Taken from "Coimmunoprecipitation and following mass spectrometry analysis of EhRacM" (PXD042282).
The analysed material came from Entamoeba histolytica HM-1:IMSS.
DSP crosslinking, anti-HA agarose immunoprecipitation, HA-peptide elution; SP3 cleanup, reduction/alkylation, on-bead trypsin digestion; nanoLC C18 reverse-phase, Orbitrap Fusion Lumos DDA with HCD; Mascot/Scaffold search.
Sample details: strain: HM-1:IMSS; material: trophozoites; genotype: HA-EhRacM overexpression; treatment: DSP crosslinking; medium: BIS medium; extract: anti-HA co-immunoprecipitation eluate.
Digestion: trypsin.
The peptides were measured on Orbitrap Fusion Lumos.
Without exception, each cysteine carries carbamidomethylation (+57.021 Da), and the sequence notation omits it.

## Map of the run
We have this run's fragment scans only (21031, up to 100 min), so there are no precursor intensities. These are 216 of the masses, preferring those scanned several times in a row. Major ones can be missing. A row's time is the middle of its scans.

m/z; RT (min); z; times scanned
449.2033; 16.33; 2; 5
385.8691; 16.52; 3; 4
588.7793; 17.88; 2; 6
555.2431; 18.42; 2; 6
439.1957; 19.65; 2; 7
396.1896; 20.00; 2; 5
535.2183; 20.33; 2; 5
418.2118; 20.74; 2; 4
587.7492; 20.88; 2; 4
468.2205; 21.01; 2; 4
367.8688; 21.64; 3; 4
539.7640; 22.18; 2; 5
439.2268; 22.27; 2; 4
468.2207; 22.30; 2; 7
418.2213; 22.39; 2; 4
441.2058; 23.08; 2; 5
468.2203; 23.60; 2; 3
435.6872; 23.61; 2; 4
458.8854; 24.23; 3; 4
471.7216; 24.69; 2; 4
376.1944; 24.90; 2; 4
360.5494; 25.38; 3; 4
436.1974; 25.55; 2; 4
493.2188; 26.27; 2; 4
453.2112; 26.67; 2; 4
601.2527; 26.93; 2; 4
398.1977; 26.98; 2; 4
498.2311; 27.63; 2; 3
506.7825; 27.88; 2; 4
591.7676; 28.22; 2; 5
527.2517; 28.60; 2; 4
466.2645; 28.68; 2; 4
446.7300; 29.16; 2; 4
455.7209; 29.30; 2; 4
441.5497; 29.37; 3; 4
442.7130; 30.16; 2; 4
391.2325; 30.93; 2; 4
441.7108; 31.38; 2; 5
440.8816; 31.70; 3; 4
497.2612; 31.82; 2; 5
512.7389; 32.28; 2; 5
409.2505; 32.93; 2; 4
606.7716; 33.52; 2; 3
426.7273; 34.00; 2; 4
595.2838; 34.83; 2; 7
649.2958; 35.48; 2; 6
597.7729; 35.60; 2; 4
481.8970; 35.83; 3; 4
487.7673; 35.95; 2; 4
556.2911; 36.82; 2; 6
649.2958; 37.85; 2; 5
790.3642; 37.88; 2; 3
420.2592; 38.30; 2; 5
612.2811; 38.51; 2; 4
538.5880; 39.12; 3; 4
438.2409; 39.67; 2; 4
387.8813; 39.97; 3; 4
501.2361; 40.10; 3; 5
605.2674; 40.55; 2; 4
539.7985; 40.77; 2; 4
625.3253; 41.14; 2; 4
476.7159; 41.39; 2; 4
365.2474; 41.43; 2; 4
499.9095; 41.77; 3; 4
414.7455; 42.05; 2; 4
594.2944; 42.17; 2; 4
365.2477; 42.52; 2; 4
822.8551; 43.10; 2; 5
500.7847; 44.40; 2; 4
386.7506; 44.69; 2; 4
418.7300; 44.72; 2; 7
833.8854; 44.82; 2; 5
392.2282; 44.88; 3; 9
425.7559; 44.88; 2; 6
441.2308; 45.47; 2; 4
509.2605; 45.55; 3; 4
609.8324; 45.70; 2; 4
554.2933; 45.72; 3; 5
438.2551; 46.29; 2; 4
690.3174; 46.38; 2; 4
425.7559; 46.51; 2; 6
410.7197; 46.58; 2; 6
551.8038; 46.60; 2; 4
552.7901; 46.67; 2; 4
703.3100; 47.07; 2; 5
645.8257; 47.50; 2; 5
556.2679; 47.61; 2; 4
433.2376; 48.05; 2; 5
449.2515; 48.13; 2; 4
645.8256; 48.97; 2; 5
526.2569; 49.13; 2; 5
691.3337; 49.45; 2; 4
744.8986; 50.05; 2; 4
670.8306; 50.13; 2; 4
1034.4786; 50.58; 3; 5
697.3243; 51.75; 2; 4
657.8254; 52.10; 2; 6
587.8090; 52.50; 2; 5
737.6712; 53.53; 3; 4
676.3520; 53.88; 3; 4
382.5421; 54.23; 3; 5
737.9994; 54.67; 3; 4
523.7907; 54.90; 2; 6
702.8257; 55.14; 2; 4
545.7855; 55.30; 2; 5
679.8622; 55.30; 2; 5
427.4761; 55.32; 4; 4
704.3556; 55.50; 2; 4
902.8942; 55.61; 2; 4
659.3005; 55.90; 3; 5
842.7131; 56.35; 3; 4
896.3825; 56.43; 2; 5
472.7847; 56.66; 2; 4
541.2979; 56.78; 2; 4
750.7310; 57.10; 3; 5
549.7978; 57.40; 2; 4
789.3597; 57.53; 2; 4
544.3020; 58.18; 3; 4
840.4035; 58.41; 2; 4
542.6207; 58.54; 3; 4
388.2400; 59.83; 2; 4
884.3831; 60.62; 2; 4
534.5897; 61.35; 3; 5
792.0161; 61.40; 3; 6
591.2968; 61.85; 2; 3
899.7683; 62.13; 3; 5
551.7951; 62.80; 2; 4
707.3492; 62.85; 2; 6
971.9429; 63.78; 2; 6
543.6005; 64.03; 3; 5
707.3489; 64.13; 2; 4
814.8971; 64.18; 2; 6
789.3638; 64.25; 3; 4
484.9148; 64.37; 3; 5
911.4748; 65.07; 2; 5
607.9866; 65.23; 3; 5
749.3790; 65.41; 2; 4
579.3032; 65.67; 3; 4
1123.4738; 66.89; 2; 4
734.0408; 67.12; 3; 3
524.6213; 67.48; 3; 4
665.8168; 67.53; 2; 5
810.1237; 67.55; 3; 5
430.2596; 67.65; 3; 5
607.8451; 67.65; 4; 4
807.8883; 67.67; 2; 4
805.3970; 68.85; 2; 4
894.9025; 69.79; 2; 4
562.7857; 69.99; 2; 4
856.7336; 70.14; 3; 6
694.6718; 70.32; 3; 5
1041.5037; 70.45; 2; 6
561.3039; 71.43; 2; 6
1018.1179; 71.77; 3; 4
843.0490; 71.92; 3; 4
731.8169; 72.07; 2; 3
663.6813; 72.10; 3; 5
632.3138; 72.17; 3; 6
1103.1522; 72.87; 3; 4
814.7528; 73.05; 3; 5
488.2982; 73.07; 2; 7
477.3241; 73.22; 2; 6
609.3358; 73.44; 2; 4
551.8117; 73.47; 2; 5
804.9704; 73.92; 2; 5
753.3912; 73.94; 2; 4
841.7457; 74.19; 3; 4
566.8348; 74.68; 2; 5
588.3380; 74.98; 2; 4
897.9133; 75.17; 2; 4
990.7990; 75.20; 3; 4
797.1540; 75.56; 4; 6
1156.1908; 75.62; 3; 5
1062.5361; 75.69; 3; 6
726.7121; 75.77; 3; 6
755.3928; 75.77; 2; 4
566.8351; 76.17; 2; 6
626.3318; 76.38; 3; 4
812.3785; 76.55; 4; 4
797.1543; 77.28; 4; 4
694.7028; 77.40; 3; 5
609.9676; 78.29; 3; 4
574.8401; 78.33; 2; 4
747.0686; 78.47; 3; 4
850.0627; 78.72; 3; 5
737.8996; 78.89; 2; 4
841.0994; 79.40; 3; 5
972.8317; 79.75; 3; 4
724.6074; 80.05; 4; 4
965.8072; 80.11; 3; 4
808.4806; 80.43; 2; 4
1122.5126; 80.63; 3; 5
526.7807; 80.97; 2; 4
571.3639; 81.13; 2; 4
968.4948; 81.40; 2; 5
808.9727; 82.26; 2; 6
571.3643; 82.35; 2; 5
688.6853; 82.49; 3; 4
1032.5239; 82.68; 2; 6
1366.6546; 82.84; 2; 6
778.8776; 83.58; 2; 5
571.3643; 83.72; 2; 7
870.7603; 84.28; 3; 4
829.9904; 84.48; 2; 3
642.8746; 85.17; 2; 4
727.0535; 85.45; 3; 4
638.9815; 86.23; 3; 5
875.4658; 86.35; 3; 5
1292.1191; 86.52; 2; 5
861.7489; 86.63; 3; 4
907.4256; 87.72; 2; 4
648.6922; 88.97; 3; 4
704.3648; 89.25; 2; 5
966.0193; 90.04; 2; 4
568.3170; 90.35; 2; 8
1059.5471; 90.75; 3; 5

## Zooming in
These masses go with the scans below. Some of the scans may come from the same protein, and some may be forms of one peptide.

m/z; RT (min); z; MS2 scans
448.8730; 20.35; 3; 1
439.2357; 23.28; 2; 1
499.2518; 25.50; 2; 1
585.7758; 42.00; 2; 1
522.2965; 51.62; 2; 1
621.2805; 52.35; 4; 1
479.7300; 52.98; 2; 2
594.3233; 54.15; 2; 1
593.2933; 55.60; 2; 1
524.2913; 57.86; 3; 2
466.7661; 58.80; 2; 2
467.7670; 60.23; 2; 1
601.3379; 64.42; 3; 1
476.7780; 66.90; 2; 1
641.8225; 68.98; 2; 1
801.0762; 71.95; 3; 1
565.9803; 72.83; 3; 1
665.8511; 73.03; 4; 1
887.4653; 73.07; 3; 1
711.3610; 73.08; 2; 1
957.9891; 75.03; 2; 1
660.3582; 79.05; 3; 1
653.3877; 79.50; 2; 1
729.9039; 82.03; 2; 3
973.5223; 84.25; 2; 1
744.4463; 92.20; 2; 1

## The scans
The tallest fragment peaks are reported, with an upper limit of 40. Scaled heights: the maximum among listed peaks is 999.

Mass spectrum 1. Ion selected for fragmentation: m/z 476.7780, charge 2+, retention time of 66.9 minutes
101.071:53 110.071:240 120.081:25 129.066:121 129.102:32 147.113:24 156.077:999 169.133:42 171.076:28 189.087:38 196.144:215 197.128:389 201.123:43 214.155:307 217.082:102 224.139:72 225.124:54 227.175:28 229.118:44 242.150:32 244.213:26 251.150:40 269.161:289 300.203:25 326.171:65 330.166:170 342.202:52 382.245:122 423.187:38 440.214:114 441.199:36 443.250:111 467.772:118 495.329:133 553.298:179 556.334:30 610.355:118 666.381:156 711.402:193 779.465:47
Identified fragments:
y1 +H: 156.077
y2 +L: 269.161
y3 +L: 382.245
y4 +L: 495.329
y5 +D: 610.355
y6 +T: 711.402
b2 +QI: 242.150
y2-H2O: 251.150
b2-H2O: 224.139
b2-NH3: 225.124
b3-NH3: 326.171
b4-H2O: 440.214
b4-NH3: 441.199
b5-H2O: 553.298
b6-H2O: 666.381
b7-H2O: 779.465
a1: 101.071
a2: 214.155
precursor-H2O++: 467.772
int(TD-CO): 189.087
int(DL-CO): 201.123
int(TD): 217.082
int(LL): 227.175
int(DL): 229.118
int(ITD): 330.166
int(DLL): 342.202
int(ITDL): 443.250
Imm-H: 110.071
Putative peptide: QITDLLLH - 0.99
From: Geranylgeranyl pyrophosphate synthase, putative (EHI_105060, C4M111)

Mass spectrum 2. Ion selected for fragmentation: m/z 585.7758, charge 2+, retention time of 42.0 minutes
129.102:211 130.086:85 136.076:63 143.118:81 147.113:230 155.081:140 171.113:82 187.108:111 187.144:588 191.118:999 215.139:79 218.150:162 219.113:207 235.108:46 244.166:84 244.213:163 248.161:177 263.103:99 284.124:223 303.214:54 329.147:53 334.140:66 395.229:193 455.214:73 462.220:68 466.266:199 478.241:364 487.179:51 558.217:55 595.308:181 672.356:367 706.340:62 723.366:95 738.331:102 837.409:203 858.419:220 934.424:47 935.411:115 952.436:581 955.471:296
Identified fragments:
y1 +K: 147.113
y2 +T: 248.161
y3 +F: 395.229
y4 +A: 466.266
y5 +E: 595.308
y6 +Q: 723.366
y7 +N: 837.409
y8 +D: 952.436
b2 +AF: 219.113
b3 +D: 334.140
y1-H2O: 129.102
y1-NH3: 130.086
y6-NH3: 706.340
y8-H2O: 934.424
y8-NH3: 935.411
a2: 191.118
int(FD-CO): 235.108
int(FD): 263.103
int(QEA): 329.147
int(DNQE): 487.179
Putative peptide: AFDNQEAFTK - 0.99
From: Geranylgeranyl pyrophosphate synthase, putative (EHI_105060, C4M111)
Likely interfering peptide: TIPGEPIEDAK (2+, m/z 585.31): b2 215.139, y2 218.150, y4 462.220, y6 672.356, y8 858.419, y9 955.471

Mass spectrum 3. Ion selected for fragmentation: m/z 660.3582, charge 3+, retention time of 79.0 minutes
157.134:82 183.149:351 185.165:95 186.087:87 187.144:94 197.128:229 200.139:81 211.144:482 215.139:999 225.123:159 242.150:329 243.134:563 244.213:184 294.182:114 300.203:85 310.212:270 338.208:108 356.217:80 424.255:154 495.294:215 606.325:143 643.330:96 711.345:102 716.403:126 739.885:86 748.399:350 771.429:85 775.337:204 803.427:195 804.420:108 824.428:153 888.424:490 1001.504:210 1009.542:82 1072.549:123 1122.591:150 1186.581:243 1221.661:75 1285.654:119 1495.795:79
Identified fragments:
y6: 775.337
y7 +L: 888.424
y8 +I: 1001.504
y9 +A: 1072.549
y10 +N: 1186.581
y11 +V: 1285.654
y11++: 643.330
y13 +PL: 1495.795
y13++: 748.399
b2 +EI: 243.134
b3 +I: 356.217
y6-CH4SO: 711.345
y7-CH4SO: 824.428
y10-CH4SO: 1122.591
y11-CH4SO: 1221.661
y13-CH4SO++: 716.403
y13-NH3++: 739.885
y14-H2O++: 803.427
b2-H2O: 225.123
b3-H2O: 338.208
a2: 215.139
int(PL-CO): 183.149
int(NA): 186.087
int(PL): 211.144
int(IQ): 242.150
int(PLV): 310.212
int(PLVN): 424.255
int(PLVNA): 495.294
Putative peptide: EIIQPLVNAILENM[Oxidation]THK - 0.99
From: Coatomer subunit beta (EHI_088220, A0A8U0WPB4)

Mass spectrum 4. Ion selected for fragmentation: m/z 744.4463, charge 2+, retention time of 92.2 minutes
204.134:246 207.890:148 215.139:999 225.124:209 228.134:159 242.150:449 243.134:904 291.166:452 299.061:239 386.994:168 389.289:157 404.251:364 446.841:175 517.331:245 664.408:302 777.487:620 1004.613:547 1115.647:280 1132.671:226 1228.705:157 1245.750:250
Identified fragments:
y2 +GK: 204.134
y3 +S: 291.166
y4 +I: 404.251
y5 +I: 517.331
y6 +F: 664.408
y7 +I: 777.487
y9 +NI: 1004.613
y10 +Q: 1132.671
y11 +I: 1245.750
b2 +EI: 243.134
y10-NH3: 1115.647
b2-H2O: 225.124
a2: 215.139
int(NI): 228.134
int(IQ): 242.150
Putative peptide: EIIQNIIFIISGK - 0.99
From: Coatomer subunit beta (EHI_088220, A0A8U0WPB4)

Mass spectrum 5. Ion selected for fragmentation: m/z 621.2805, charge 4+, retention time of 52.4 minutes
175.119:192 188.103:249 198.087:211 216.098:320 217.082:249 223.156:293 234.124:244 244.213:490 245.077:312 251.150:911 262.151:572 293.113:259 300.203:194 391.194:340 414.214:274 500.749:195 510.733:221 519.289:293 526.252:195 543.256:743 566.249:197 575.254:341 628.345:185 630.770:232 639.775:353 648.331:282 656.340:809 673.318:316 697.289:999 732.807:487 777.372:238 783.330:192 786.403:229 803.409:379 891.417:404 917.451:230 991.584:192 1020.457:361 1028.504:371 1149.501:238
Identified fragments:
y1 +R: 175.119
y2 +S: 262.151
y3 +E: 391.194
y4 +K: 519.289
y5 +E: 648.331
y6 +E: 777.372
y7 +N: 891.417
y8 +E: 1020.457
y8++: 510.733
y9 +E: 1149.501
y9++: 575.254
y10++ +E: 639.775
y11++ +D: 697.289
y12++ +A: 732.807
y13++ +T: 783.330
b2 +IH: 251.150
b3 +Y: 414.214
b4 +E: 543.256
b5 +I: 656.340
b6 +F: 803.409
b7 +N: 917.451
y9-H2O++: 566.249
y10-H2O++: 630.770
b8-H2O++: 500.749
a2: 223.156
a5: 628.345
int(NT-CO): 188.103
int(NT-H2O): 198.087
int(NT): 216.098
int(ES): 217.082
int(DE): 245.077
int(YE): 293.113
Putative peptide: IHYEIFNTADEEENEEKESR - 0.99
From: Coatomer subunit beta (EHI_088220, A0A8U0WPB4)

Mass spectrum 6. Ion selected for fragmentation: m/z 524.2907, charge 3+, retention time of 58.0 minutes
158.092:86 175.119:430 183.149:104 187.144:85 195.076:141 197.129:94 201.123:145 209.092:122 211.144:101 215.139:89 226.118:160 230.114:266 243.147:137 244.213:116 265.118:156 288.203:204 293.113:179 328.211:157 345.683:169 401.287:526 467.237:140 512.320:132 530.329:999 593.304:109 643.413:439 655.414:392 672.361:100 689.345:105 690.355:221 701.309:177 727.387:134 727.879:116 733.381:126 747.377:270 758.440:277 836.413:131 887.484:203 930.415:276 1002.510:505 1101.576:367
Identified fragments:
y1 +R: 175.119
y5: 593.304
y6 +P: 690.355
y6++: 345.683
y7 +G: 747.377
y1-NH3: 158.092
Putative peptide: TKPSPVTLGPGDFVR - 0.90
From: Coatomer subunit beta (EHI_088220, A0A8U0WPB4)
Likely interfering peptide: TQNKVDEDLELLR (3+, m/z 524.95): b2 230.114, y2 288.203, y3 401.287, y4 530.329, y5 643.413, y6 758.440, y7 887.484, b8 930.415, y8 1002.510, y9 1101.576

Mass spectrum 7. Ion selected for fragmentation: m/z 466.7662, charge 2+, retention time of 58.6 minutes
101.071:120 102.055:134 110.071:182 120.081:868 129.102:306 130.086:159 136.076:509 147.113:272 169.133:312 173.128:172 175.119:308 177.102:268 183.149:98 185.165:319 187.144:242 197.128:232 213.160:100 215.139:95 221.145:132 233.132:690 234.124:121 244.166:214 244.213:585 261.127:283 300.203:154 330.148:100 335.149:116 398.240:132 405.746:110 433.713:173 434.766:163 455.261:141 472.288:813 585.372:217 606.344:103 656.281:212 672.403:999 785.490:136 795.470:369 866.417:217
Identified fragments:
y1 +R: 175.119
y4 +PSI: 472.288
y5 +I: 585.372
y6 +S: 672.403
y7 +L: 785.490
b2 +M[Oxidation]L: 261.127
y4-NH3: 455.261
b2-CH4SO: 197.128
b3-H2O: 330.148
a2: 233.132
precursor-CH4SO++: 434.766
Putative peptide: M[Oxidation]LSIPSIR - 0.99
From: Coatomer subunit beta (EHI_088220, A0A8U0WPB4)

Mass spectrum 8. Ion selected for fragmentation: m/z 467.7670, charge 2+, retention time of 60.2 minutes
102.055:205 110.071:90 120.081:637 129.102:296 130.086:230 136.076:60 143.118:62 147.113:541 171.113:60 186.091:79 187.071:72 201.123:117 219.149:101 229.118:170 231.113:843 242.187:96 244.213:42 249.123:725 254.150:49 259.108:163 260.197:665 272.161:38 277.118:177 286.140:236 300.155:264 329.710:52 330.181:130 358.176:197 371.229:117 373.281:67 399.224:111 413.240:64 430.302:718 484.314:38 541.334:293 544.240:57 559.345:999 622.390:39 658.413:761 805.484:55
Identified fragments:
y1 +K: 147.113
y2 +L: 260.197
y3 +I: 373.281
y4 +G: 430.302
y5 +E: 559.345
y6 +V: 658.413
y6++: 329.710
y7 +F: 805.484
b2 +EF: 277.118
y1-H2O: 129.102
y1-NH3: 130.086
y2-H2O: 242.187
y5-H2O: 541.334
b2-H2O: 259.108
b3-H2O: 358.176
b5-H2O: 544.240
a1: 102.055
a2: 249.123
int(GI-CO): 143.118
int(GI): 171.113
int(EG): 187.071
int(VE-CO): 201.123
int(VE): 229.118
int(VEG): 286.140
int(EGI): 300.155
int(VEGI): 399.224
int(EGIL): 413.240
Imm-F: 120.081
Putative peptide: EFVEGILK - 0.99
From: Geranylgeranyl pyrophosphate synthase, putative (EHI_105060, C4M111)

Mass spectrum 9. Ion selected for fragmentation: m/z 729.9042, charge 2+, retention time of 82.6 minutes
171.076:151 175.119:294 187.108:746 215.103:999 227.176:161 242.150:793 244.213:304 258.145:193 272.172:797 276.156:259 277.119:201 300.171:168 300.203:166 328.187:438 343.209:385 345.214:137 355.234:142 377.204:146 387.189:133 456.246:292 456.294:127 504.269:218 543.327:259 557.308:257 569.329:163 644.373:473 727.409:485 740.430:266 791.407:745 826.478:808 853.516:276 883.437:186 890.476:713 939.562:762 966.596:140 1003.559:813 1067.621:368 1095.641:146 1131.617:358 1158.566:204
Identified fragments:
y1 +R: 175.119
y2 +P: 272.172
y3 +A: 343.209
y4 +L: 456.294
y5 +S: 543.327
y6 +T: 644.373
y7 +M[Oxidation]: 791.407
y8 +V: 890.476
y9 +L: 1003.559
y10 +Q: 1131.617
b2 +DV: 215.103
b3 +L: 328.187
b4 +Q: 456.246
b5 +L: 569.329
y7-CH4SO: 727.409
y8-CH4SO: 826.478
y9-CH4SO: 939.562
y10-CH4SO: 1067.621
y10-H2O++: 557.308
a2: 187.108
int(LQ): 242.150
int(LQL): 355.234
Putative peptide: DVLQLVM[Oxidation]TSLAPR - 0.99
From: Coatomer subunit beta (EHI_088220, A0A8U0WPB4)

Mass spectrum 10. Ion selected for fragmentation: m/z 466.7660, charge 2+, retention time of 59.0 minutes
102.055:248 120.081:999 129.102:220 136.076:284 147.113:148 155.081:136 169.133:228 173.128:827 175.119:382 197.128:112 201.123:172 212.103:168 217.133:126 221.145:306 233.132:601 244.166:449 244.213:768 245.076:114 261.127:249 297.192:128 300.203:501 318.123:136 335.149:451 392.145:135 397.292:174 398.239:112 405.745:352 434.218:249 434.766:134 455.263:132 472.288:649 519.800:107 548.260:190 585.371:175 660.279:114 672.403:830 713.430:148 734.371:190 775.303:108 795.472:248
The same precursor as scan 7 and at about the same time. Shared peaks include that scan's b2, y1, y4, y5 and y6.
Identified fragments:
y1 +R: 175.119
y4 +PSI: 472.288
y5 +I: 585.371
y6 +S: 672.403
b2 +M[Oxidation]L: 261.127
y4-NH3: 455.263
b2-CH4SO: 197.128
a2: 233.132
precursor-CH4SO++: 434.766
Putative peptide: M[Oxidation]LSIPSIR - 0.99
From: Coatomer subunit beta (EHI_088220, A0A8U0WPB4)

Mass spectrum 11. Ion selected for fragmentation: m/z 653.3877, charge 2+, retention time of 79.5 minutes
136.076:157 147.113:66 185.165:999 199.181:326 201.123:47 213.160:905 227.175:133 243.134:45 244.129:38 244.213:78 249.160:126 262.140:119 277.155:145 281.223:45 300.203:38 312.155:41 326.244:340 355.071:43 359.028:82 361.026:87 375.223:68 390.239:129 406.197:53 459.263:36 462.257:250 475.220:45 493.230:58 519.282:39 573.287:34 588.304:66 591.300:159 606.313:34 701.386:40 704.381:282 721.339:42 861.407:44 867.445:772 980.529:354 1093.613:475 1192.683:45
Identified fragments:
y1 +K: 147.113
y2 +D: 262.140
y3 +I: 375.223
y4 +S: 462.257
y5 +E: 591.300
y6 +L: 704.381
y7 +Y: 867.445
y8 +I: 980.529
y9 +L: 1093.613
y10 +V: 1192.683
b2 +LV: 213.160
b3 +L: 326.244
y2-H2O: 244.129
y5-H2O: 573.287
a2: 185.165
int(LI-CO): 199.181
int(SI): 201.123
int(LI): 227.175
int(LE): 243.134
int(IY-CO): 249.160
int(IY): 277.155
int(LIY): 390.239
int(YLE): 406.197
int(YLES): 493.230
int(IYLE): 519.282
Imm-Y: 136.076
Putative peptide: LVLIYLESIDK - 0.99
From: Coatomer subunit beta (EHI_088220, A0A8U0WPB4)

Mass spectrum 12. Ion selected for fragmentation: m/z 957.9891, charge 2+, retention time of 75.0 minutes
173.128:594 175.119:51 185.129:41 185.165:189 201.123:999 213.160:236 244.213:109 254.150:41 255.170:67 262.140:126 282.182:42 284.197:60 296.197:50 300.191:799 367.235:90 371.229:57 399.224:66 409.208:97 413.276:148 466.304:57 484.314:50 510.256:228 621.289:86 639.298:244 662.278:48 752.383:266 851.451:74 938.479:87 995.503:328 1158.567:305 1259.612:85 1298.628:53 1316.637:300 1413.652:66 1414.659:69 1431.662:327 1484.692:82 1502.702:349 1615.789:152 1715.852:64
Identified fragments:
y2 +DK: 262.140
y3 +F: 409.208
y4 +T: 510.256
y5 +E: 639.298
y6 +I: 752.383
y7 +V: 851.451
y8 +S: 938.479
y9 +G: 995.503
y10 +Y: 1158.567
y11 +T: 1259.612
y12 +G: 1316.637
y13 +D: 1431.662
y14 +A: 1502.702
y15 +L: 1615.789
b2 +TV: 201.123
b3 +V: 300.191
b4 +L: 413.276
b5 +A: 484.314
y5-H2O: 621.289
y12-H2O: 1298.628
y13-H2O: 1413.652
y14-H2O: 1484.692
b3-H2O: 282.182
b5-H2O: 466.304
a2: 173.128
int(LA): 185.129
int(VL-CO): 185.165
int(VL): 213.160
int(VLA): 284.197
int(VLAD): 399.224
y13-H2O iso1: 1414.659
Putative peptide: TVVLADGTYGSVIETFDK - 0.99
From: Coatomer subunit beta (EHI_088220, A0A8U0WPB4)

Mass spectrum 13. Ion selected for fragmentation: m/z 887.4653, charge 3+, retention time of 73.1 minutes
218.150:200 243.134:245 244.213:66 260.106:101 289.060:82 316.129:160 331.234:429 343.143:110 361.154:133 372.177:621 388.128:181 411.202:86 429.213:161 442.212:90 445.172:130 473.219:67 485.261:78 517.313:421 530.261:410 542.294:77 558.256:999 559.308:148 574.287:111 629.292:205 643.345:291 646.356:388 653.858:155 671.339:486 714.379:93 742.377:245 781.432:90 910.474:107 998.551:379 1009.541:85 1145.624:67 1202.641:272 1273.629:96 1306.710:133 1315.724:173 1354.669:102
Identified fragments:
y7: 781.432
y8 +E: 910.474
y9 +V: 1009.541
y12 +PSL: 1306.710
y12++: 653.858
b5: 429.213
b6 +I: 542.294
b13: 1354.669
b5-H2O: 411.202
Putative peptide: ATANAIGHIYQVDPSLVEHAGDILR - 0.90
From: Coatomer subunit beta (EHI_088220, A0A8U0WPB4)
Likely interfering peptide: VCTVIGFPLGATPSEVK (2+, m/z 887.97): b2 260.106, b3 361.154, y5 559.308, y10 998.551, y11 1145.624, y12 1202.641, y13 1315.724

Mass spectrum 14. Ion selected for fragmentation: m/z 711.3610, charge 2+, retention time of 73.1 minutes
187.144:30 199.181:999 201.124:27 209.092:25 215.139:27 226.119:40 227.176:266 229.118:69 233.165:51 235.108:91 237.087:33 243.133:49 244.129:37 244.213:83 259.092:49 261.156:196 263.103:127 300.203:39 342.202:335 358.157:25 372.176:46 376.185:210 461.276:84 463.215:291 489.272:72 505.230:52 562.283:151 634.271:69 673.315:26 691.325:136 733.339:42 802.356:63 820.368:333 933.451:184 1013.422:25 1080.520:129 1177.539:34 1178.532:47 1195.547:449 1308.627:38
Identified fragments:
y2 +NK: 261.156
y3 +D: 376.185
y4 +S: 463.215
y5 +V: 562.283
y6 +E: 691.325
y7 +E: 820.368
y8 +I: 933.451
y9 +F: 1080.520
y10 +D: 1195.547
y11 +I: 1308.627
b2 +LI: 227.176
b3 +D: 342.202
b4 +F: 489.272
y2-NH3: 244.129
y6-H2O: 673.315
y7-H2O: 802.356
y10-H2O: 1177.539
a2: 199.181
a4: 461.276
int(ID-CO): 201.124
int(IE-CO): 215.139
int(ID): 229.118
int(DF-CO): 235.108
int(IE): 243.133
int(EE): 259.092
int(DF): 263.103
int(IEE): 372.176
int(DFIE): 505.230
y10-H2O iso1: 1178.532
Putative peptide: LIDFIEEVSDNK - 0.99
From: Coatomer subunit beta (EHI_088220, A0A8U0WPB4)

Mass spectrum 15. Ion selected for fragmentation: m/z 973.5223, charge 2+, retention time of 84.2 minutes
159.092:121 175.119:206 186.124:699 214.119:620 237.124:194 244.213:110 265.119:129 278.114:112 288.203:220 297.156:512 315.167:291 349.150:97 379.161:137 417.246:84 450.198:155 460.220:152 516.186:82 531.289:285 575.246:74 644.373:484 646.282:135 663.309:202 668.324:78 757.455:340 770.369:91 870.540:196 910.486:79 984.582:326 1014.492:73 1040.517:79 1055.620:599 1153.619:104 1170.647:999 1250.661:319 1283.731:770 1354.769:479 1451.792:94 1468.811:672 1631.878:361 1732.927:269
Identified fragments:
y1 +R: 175.119
y2 +L: 288.203
y3 +E: 417.246
y4 +N: 531.289
y5 +L: 644.373
y6 +I: 757.455
y7 +L: 870.540
y8 +N: 984.582
y9 +A: 1055.620
y10 +D: 1170.647
y11 +L: 1283.731
y12 +A: 1354.769
y13 +N: 1468.811
y14 +Y: 1631.878
y15 +T: 1732.927
b2 +NV: 214.119
b3 +T: 315.167
b6 +YNA: 663.309
y10-NH3: 1153.619
y13-NH3: 1451.792
b3-H2O: 297.156
b4-H2O: 460.220
b5-NH3: 575.246
b6-NH3: 646.282
a2: 186.124
int(TY-CO): 237.124
int(TY): 265.119
int(YN): 278.114
int(YNA): 349.150
int(TYN): 379.161
int(TYNA): 450.198
Putative peptide: NVTYNALDANLILNELR - 0.99
From: Coatomer subunit beta (EHI_088220, A0A8U0WPB4)

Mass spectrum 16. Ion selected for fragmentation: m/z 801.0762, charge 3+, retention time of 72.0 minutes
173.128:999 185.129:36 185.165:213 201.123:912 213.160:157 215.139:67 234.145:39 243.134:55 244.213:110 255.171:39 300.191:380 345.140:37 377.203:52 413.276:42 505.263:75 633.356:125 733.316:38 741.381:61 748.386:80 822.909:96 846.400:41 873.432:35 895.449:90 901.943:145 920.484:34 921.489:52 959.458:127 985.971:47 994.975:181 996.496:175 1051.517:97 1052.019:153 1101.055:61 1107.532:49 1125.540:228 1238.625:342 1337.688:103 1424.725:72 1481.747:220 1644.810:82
Compared with scan 12, the neutral mass is about 486.24 Da heavier. Recurring here: that scan's b2, b3 and b4. Moved by the same mass: that scan's y2 to 748.386 (y6 here), y3 to 895.449 (y7 here), y4 to 996.496 (y8 here), y5 to 1125.540 (y9 here), y6 to 1238.625 (y10 here).
Identified fragments:
y3 +TEK: 377.203
y4 +Q: 505.263
y5 +K: 633.356
y6 +D: 748.386
y7 +F: 895.449
y8 +T: 996.496
y9 +E: 1125.540
y10 +I: 1238.625
y11 +V: 1337.688
y12 +S: 1424.725
y13 +G: 1481.747
y13++: 741.381
y14 +Y: 1644.810
y14++: 822.909
y15++ +T: 873.432
y16++ +G: 901.943
y17++ +D: 959.458
y18++ +A: 994.975
y19++ +L: 1051.517
y20++ +V: 1101.055
b2 +TV: 201.123
b3 +V: 300.191
b4 +L: 413.276
y9-H2O: 1107.532
y18-H2O++: 985.971
a2: 173.128
int(LA): 185.129
int(VL-CO): 185.165
int(VL): 213.160
int(IE-CO): 215.139
int(IE): 243.134
int(ADGT): 345.140
y19++ iso1: 1052.019
Putative peptide: TVVLADGTYGSVIETFDKQTEK - 0.99
From: Coatomer subunit beta (EHI_088220, A0A8U0WPB4)

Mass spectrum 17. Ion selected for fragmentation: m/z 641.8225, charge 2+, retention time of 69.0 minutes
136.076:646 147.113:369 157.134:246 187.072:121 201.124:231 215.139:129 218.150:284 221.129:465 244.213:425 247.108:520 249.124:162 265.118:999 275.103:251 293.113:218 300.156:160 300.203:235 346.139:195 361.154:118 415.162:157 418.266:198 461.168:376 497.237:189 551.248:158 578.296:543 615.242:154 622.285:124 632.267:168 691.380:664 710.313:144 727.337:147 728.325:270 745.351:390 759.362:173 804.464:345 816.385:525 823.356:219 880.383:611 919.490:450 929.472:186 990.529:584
Identified fragments:
y1 +K: 147.113
y2 +A: 218.150
y4 +SI: 418.266
y5 +C: 578.296
y6 +L: 691.380
y7 +L: 804.464
y8 +D: 919.490
y9 +A: 990.529
b2 +EY: 293.113
y2-NH3: 201.124
b2-H2O: 275.103
b3-H2O: 346.139
b4-H2O: 461.168
a2: 265.118
int(AD): 187.072
int(ADL): 300.156
int(LCS): 361.154
Imm-Y: 136.076
Putative peptide: EYADLLCSIAK - 0.99
From: Coatomer subunit beta (EHI_088220, A0A8U0WPB4)

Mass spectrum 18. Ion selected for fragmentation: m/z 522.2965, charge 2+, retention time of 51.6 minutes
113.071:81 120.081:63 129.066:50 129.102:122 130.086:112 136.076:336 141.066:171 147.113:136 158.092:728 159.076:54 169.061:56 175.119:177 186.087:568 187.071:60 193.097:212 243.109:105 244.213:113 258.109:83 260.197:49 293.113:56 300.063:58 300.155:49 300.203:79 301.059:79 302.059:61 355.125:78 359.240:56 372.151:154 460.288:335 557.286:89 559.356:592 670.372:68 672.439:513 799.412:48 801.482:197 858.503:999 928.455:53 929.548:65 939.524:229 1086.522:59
Identified fragments:
y1 +R: 175.119
y3 +AL: 359.240
y4 +T: 460.288
y5 +V: 559.356
y6 +I: 672.439
y7 +E: 801.482
y8 +G: 858.503
y9 +A: 929.548
b2 +NA: 186.087
b3 +G: 243.109
b4 +E: 372.151
b2-NH3: 169.061
b4-NH3: 355.125
a2: 158.092
int(AG): 129.066
int(GE-CO): 159.076
int(GE): 187.071
int(AGE): 258.109
int(GEI): 300.155
Putative peptide: NAGEIVTALR - 0.99
From: Coatomer subunit beta (EHI_088220, A0A8U0WPB4)

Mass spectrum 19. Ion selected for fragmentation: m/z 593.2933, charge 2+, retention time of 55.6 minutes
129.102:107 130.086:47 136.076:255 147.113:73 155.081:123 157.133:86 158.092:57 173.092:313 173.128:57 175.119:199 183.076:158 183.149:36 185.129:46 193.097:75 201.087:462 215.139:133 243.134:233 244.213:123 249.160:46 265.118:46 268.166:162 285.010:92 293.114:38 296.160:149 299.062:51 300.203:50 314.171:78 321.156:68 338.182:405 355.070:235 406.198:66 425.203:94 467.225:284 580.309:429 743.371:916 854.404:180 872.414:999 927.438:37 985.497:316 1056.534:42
Identified fragments:
y1 +R: 175.119
y2 +Y: 338.182
y3 +E: 467.225
y4 +I: 580.309
y5 +Y: 743.371
y6 +E: 872.414
y7 +I: 985.497
y8 +A: 1056.534
b2 +EA: 201.087
b3 +I: 314.171
y1-NH3: 158.092
y2-NH3: 321.156
y6-H2O: 854.404
b2-H2O: 183.076
b3-H2O: 296.160
b4-H2O: 425.203
a2: 173.092
int(AI-CO): 157.133
int(AI): 185.129
int(IE-CO): 215.139
int(IE): 243.134
int(EY-CO): 265.118
int(EY): 293.114
int(IEY): 406.198
Imm-Y: 136.076
Putative peptide: EAIEYIEYR - 0.99
From: Coatomer subunit beta (EHI_088220, A0A8U0WPB4)

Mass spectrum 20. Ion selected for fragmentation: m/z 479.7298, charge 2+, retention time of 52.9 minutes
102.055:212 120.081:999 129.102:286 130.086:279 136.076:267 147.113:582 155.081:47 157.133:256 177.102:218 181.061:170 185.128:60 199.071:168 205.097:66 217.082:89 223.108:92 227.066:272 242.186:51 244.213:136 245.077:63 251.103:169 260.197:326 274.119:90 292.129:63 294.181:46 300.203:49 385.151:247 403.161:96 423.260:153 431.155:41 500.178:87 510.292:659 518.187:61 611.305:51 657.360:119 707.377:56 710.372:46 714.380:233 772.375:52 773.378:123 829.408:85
Identified fragments:
y1 +K: 147.113
y2 +L: 260.197
y3 +Y: 423.260
y4 +S: 510.292
y5 +F: 657.360
y6 +G: 714.380
y7 +D: 829.408
b2 +ED: 245.077
y1-H2O: 129.102
y1-NH3: 130.086
y2-H2O: 242.186
b2-H2O: 227.066
b4-H2O: 431.155
b5-H2O: 518.187
a1: 102.055
a2: 217.082
int(GF-CO): 177.102
int(GF): 205.097
int(SY-CO): 223.108
int(SY): 251.103
int(GFS-H2O): 274.119
int(GFS): 292.129
Imm-F: 120.081
Imm-Y: 136.076
Putative peptide: EDGFSYLK - 0.99
From: Geranylgeranyl pyrophosphate synthase, putative (EHI_105060, C4M111)

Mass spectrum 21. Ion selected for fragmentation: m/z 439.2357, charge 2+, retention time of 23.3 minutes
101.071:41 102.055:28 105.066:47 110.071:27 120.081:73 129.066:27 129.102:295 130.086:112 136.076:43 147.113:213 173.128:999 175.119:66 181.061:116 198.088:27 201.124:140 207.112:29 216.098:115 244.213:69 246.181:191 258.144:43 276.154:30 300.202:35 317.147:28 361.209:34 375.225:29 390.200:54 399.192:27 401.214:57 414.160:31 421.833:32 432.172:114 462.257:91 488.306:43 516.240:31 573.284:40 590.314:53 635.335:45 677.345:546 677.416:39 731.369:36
Identified fragments:
y1 +K: 147.113
y2 +V: 246.181
y3 +D: 361.209
y4 +T: 462.257
y5 +Q: 590.314
y6 +S: 677.345
b2 +SL: 201.124
y1-H2O: 129.102
y1-NH3: 130.086
y5-NH3: 573.284
b4-NH3: 399.192
a2: 173.128
int(SQ-H2O): 198.088
int(SQ): 216.098
int(SQT): 317.147
int(SQTD): 432.172
Imm-Q: 101.071
Putative peptide: SLSQTDVK - 0.99
From: Coatomer subunit beta (EHI_088220, A0A8U0WPB4)

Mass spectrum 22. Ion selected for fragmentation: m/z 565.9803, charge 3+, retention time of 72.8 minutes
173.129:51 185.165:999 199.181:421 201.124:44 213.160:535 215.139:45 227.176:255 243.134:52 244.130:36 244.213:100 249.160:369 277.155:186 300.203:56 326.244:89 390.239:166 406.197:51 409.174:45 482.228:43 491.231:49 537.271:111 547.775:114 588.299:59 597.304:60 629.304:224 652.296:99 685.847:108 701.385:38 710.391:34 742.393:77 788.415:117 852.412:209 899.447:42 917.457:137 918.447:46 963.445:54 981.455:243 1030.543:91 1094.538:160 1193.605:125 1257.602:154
Relative to scan 11, this peptide measures about 390.16 Da heavier. Recurring here: that scan's b2 and b3. Shifted by that mass: scan 11's y1 to 537.271 (y4 here), y2 to 652.296 (y5 here), y4 to 852.412 (y7 here), y5 to 981.455 (y8 here), y6 to 1094.538 (y9 here).
Identified fragments:
y3 +M[Oxidation]DK: 409.174
y4 +K: 537.271
y5 +D: 652.296
y7 +SI: 852.412
y8 +E: 981.455
y8++: 491.231
y9 +L: 1094.538
y9++: 547.775
y10 +Y: 1257.602
y10++: 629.304
y11++ +I: 685.847
y12++ +L: 742.393
b2 +LV: 213.160
b3 +L: 326.244
y2-H2O: 244.130
y5-CH4SO: 588.299
y6-CH4SO: 701.385
y7-CH4SO: 788.415
y8-CH4SO: 917.457
y8-H2O: 963.445
y8-H2O++: 482.228
y9-CH4SO: 1030.543
y10-CH4SO: 1193.605
y10-CH4SO++: 597.304
y12-CH4SO++: 710.391
a2: 185.165
int(SI-CO): 173.129
int(LI-CO): 199.181
int(SI): 201.124
int(LE-CO): 215.139
int(LI): 227.176
int(LE): 243.134
int(IY-CO): 249.160
int(IY): 277.155
int(LIY): 390.239
int(YLE): 406.197
Putative peptide: LVLIYLESIDKM[Oxidation]DK - 0.99
From: Coatomer subunit beta (EHI_088220, A0A8U0WPB4)

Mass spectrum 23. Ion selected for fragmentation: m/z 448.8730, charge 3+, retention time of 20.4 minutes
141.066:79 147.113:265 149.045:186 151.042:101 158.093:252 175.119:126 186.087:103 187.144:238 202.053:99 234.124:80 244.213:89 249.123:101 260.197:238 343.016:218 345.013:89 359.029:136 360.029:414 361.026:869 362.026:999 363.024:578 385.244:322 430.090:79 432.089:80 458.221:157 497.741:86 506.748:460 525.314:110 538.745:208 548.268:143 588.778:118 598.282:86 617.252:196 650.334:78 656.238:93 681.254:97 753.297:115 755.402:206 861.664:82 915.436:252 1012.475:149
Identified fragments:
y1 +K: 147.113
y2 +I: 260.197
y4 +HQ: 525.314
y6 +TE: 755.402
y7 +C: 915.436
y7++: 458.221
y8++ +P: 506.748
b2 +NA: 186.087
y8-H2O++: 497.741
a2: 158.093
int(PCTEHQ): 753.297
Putative peptide: NAM[Oxidation]PCTEHQIK - 0.99
From: Coatomer subunit beta (EHI_088220, A0A8U0WPB4)

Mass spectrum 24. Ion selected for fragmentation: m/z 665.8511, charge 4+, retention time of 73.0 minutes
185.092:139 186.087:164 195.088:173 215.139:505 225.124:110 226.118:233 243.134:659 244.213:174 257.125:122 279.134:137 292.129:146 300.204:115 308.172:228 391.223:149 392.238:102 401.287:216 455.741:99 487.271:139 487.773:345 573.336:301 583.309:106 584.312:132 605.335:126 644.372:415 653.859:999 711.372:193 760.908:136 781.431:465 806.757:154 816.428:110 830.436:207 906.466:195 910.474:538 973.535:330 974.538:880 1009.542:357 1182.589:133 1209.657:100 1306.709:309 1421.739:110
Same neutral mass as scan 13, at another charge and at about the same time. Shared peaks include that scan's y7, y8, y9, y12 and y12++.
Identified fragments:
y3 +ILR: 401.287
y5 +GD: 573.336
y6 +A: 644.372
y7 +H: 781.431
y7++: 391.223
y8 +E: 910.474
y8++: 455.741
y9 +V: 1009.542
y11 +SL: 1209.657
y11++: 605.335
y12 +P: 1306.709
y12++: 653.859
y13 +D: 1421.739
y13++: 711.372
y14++ +V: 760.908
y16++ +YQ: 906.466
y15-NH3++: 816.428
b3-H2O: 226.118
int(PS): 185.092
int(AN): 186.087
int(GH): 195.088
int(ANA): 257.125
int(YQ): 292.129
int(IGH): 308.172
Putative peptide: ATANAIGHIYQVDPSLVEHAGDILR - 0.90
From: Coatomer subunit beta (EHI_088220, A0A8U0WPB4)

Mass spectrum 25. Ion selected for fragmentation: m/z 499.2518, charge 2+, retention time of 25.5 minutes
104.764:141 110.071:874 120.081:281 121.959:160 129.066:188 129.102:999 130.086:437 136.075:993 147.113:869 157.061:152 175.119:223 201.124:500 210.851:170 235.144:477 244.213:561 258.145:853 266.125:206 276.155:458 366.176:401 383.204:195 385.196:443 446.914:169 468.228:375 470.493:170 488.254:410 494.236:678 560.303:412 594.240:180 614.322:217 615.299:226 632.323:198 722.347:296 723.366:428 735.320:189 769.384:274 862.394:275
Identified fragments:
y1 +K: 147.113
y2 +E: 276.155
y5 +QID: 632.323
y6 +H: 769.384
y6++: 385.196
b3 +DIH: 366.176
b4 +Q: 494.236
b6 +ID: 722.347
y1-H2O: 129.102
y1-NH3: 130.086
y2-H2O: 258.145
y5-NH3: 615.299
a2: 201.124
int(HQ): 266.125
Imm-H: 110.071
Putative peptide: DIHQIDEK - 0.99
From: Coatomer subunit beta (EHI_088220, A0A8U0WPB4)

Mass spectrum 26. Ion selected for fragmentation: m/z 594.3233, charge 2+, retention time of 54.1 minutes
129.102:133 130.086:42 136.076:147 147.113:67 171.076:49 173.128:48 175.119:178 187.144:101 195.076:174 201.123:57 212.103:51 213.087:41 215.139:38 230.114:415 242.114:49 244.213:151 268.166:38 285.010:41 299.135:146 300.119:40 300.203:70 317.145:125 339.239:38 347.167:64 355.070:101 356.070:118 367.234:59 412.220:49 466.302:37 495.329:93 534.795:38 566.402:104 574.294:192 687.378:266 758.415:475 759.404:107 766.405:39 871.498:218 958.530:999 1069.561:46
Identified fragments:
y1 +R: 175.119
y3 +GD: 347.167
y5 +NL: 574.294
y6 +I: 687.378
y7 +A: 758.415
y8 +L: 871.498
y9 +S: 958.530
b2 +TQ: 230.114
b3 +S: 317.145
y10-NH3: 1069.561
y10-H2O++: 534.795
b2-H2O: 212.103
b2-NH3: 213.087
b3-H2O: 299.135
b3-NH3: 300.119
b4-H2O: 412.220
int(SL-CO): 173.128
int(SL): 201.123
Putative peptide: TQSLAINLGDR - 0.99
From: Coatomer subunit beta (EHI_088220, A0A8U0WPB4)

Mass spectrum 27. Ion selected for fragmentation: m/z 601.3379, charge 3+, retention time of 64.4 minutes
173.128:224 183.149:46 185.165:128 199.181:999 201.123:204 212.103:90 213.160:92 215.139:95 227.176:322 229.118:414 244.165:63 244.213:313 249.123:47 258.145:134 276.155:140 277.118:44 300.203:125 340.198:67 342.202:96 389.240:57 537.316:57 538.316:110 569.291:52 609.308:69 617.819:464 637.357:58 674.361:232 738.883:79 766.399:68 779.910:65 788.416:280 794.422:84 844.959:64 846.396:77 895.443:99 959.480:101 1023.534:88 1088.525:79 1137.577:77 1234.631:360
Identified fragments:
y2 +EK: 276.155
y3 +I: 389.240
y5 +TF: 637.357
y6 +E: 766.399
y7 +E: 895.443
y8 +K: 1023.534
y9 +N: 1137.577
y9++: 569.291
y10 +P: 1234.631
y10++: 617.819
y11++ +L: 674.361
y12++ +E: 738.883
y13++ +V: 788.416
y14++ +I: 844.959
b2 +LI: 227.176
y2-H2O: 258.145
y10-NH3++: 609.308
y13-NH3++: 779.910
a2: 199.181
int(IV-CO): 185.165
int(VE-CO): 201.123
int(PN): 212.103
int(IV): 213.160
int(VE): 229.118
int(TF): 249.123
int(PNK): 340.198
int(IVE): 342.202
Putative peptide: LIVELPNKEETFIEK - 0.99
From: Coatomer subunit beta (EHI_088220, A0A8U0WPB4)

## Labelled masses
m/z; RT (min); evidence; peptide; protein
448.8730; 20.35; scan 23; NAM[Oxidation]PCTEHQIK; Coatomer subunit beta (A0A8U0WPB4)
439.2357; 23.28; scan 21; SLSQTDVK; Coatomer subunit beta (A0A8U0WPB4)
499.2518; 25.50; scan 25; DIHQIDEK; Coatomer subunit beta (A0A8U0WPB4)
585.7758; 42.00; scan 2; AFDNQEAFTK; Geranylgeranyl pyrophosphate synthase, putative (C4M111)
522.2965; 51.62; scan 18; NAGEIVTALR; Coatomer subunit beta (A0A8U0WPB4)
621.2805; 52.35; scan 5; IHYEIFNTADEEENEEKESR; Coatomer subunit beta (A0A8U0WPB4)
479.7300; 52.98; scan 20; EDGFSYLK; Geranylgeranyl pyrophosphate synthase, putative (C4M111)
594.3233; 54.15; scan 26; TQSLAINLGDR; Coatomer subunit beta (A0A8U0WPB4)
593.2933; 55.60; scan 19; EAIEYIEYR; Coatomer subunit beta (A0A8U0WPB4)
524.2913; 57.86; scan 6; TKPSPVTLGPGDFVR; Coatomer subunit beta (A0A8U0WPB4)
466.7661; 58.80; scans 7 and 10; M[Oxidation]LSIPSIR; Coatomer subunit beta (A0A8U0WPB4)
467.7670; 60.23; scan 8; EFVEGILK; Geranylgeranyl pyrophosphate synthase, putative (C4M111)
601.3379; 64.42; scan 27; LIVELPNKEETFIEK; Coatomer subunit beta (A0A8U0WPB4)
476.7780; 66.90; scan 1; QITDLLLH; Geranylgeranyl pyrophosphate synthase, putative (C4M111)
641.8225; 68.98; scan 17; EYADLLCSIAK; Coatomer subunit beta (A0A8U0WPB4)
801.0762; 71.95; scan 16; TVVLADGTYGSVIETFDKQTEK; Coatomer subunit beta (A0A8U0WPB4)
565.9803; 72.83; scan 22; LVLIYLESIDKM[Oxidation]DK; Coatomer subunit beta (A0A8U0WPB4)
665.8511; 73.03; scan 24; ATANAIGHIYQVDPSLVEHAGDILR; Coatomer subunit beta (A0A8U0WPB4)
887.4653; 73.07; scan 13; ATANAIGHIYQVDPSLVEHAGDILR; Coatomer subunit beta (A0A8U0WPB4)
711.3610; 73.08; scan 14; LIDFIEEVSDNK; Coatomer subunit beta (A0A8U0WPB4)
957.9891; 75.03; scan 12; TVVLADGTYGSVIETFDK; Coatomer subunit beta (A0A8U0WPB4)
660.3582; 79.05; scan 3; EIIQPLVNAILENM[Oxidation]THK; Coatomer subunit beta (A0A8U0WPB4)
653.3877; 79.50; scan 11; LVLIYLESIDK; Coatomer subunit beta (A0A8U0WPB4)
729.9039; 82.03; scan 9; DVLQLVM[Oxidation]TSLAPR; Coatomer subunit beta (A0A8U0WPB4)
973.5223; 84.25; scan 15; NVTYNALDANLILNELR; Coatomer subunit beta (A0A8U0WPB4)
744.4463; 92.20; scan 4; EIIQNIIFIISGK; Coatomer subunit beta (A0A8U0WPB4)

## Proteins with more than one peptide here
- Scans 1, 2, 8 and 20: 4 peptides of Geranylgeranyl pyrophosphate synthase, putative (EHI_105060, C4M111). These scans cover residues 278-285, 290-299 and 334-349 of its 349 residues.
- Scans 3, 4, 5, 6, 7, 9, 10, 11, 12, 13, 14, 15, 16, 17, 18, 19, 21, 22, 23, 24, 25, 26 and 27: 21 peptides of Coatomer subunit beta (EHI_088220, A0A8U0WPB4). These scans cover residues 24-31, 60-70, 72-85, 125-141, 148-172, 321-328, 330-352, 398-406, 419-430, 456-470, 491-512, 585-597, 630-657, 727-741, 768-784, 825-835 and 889-899 of its 910 residues.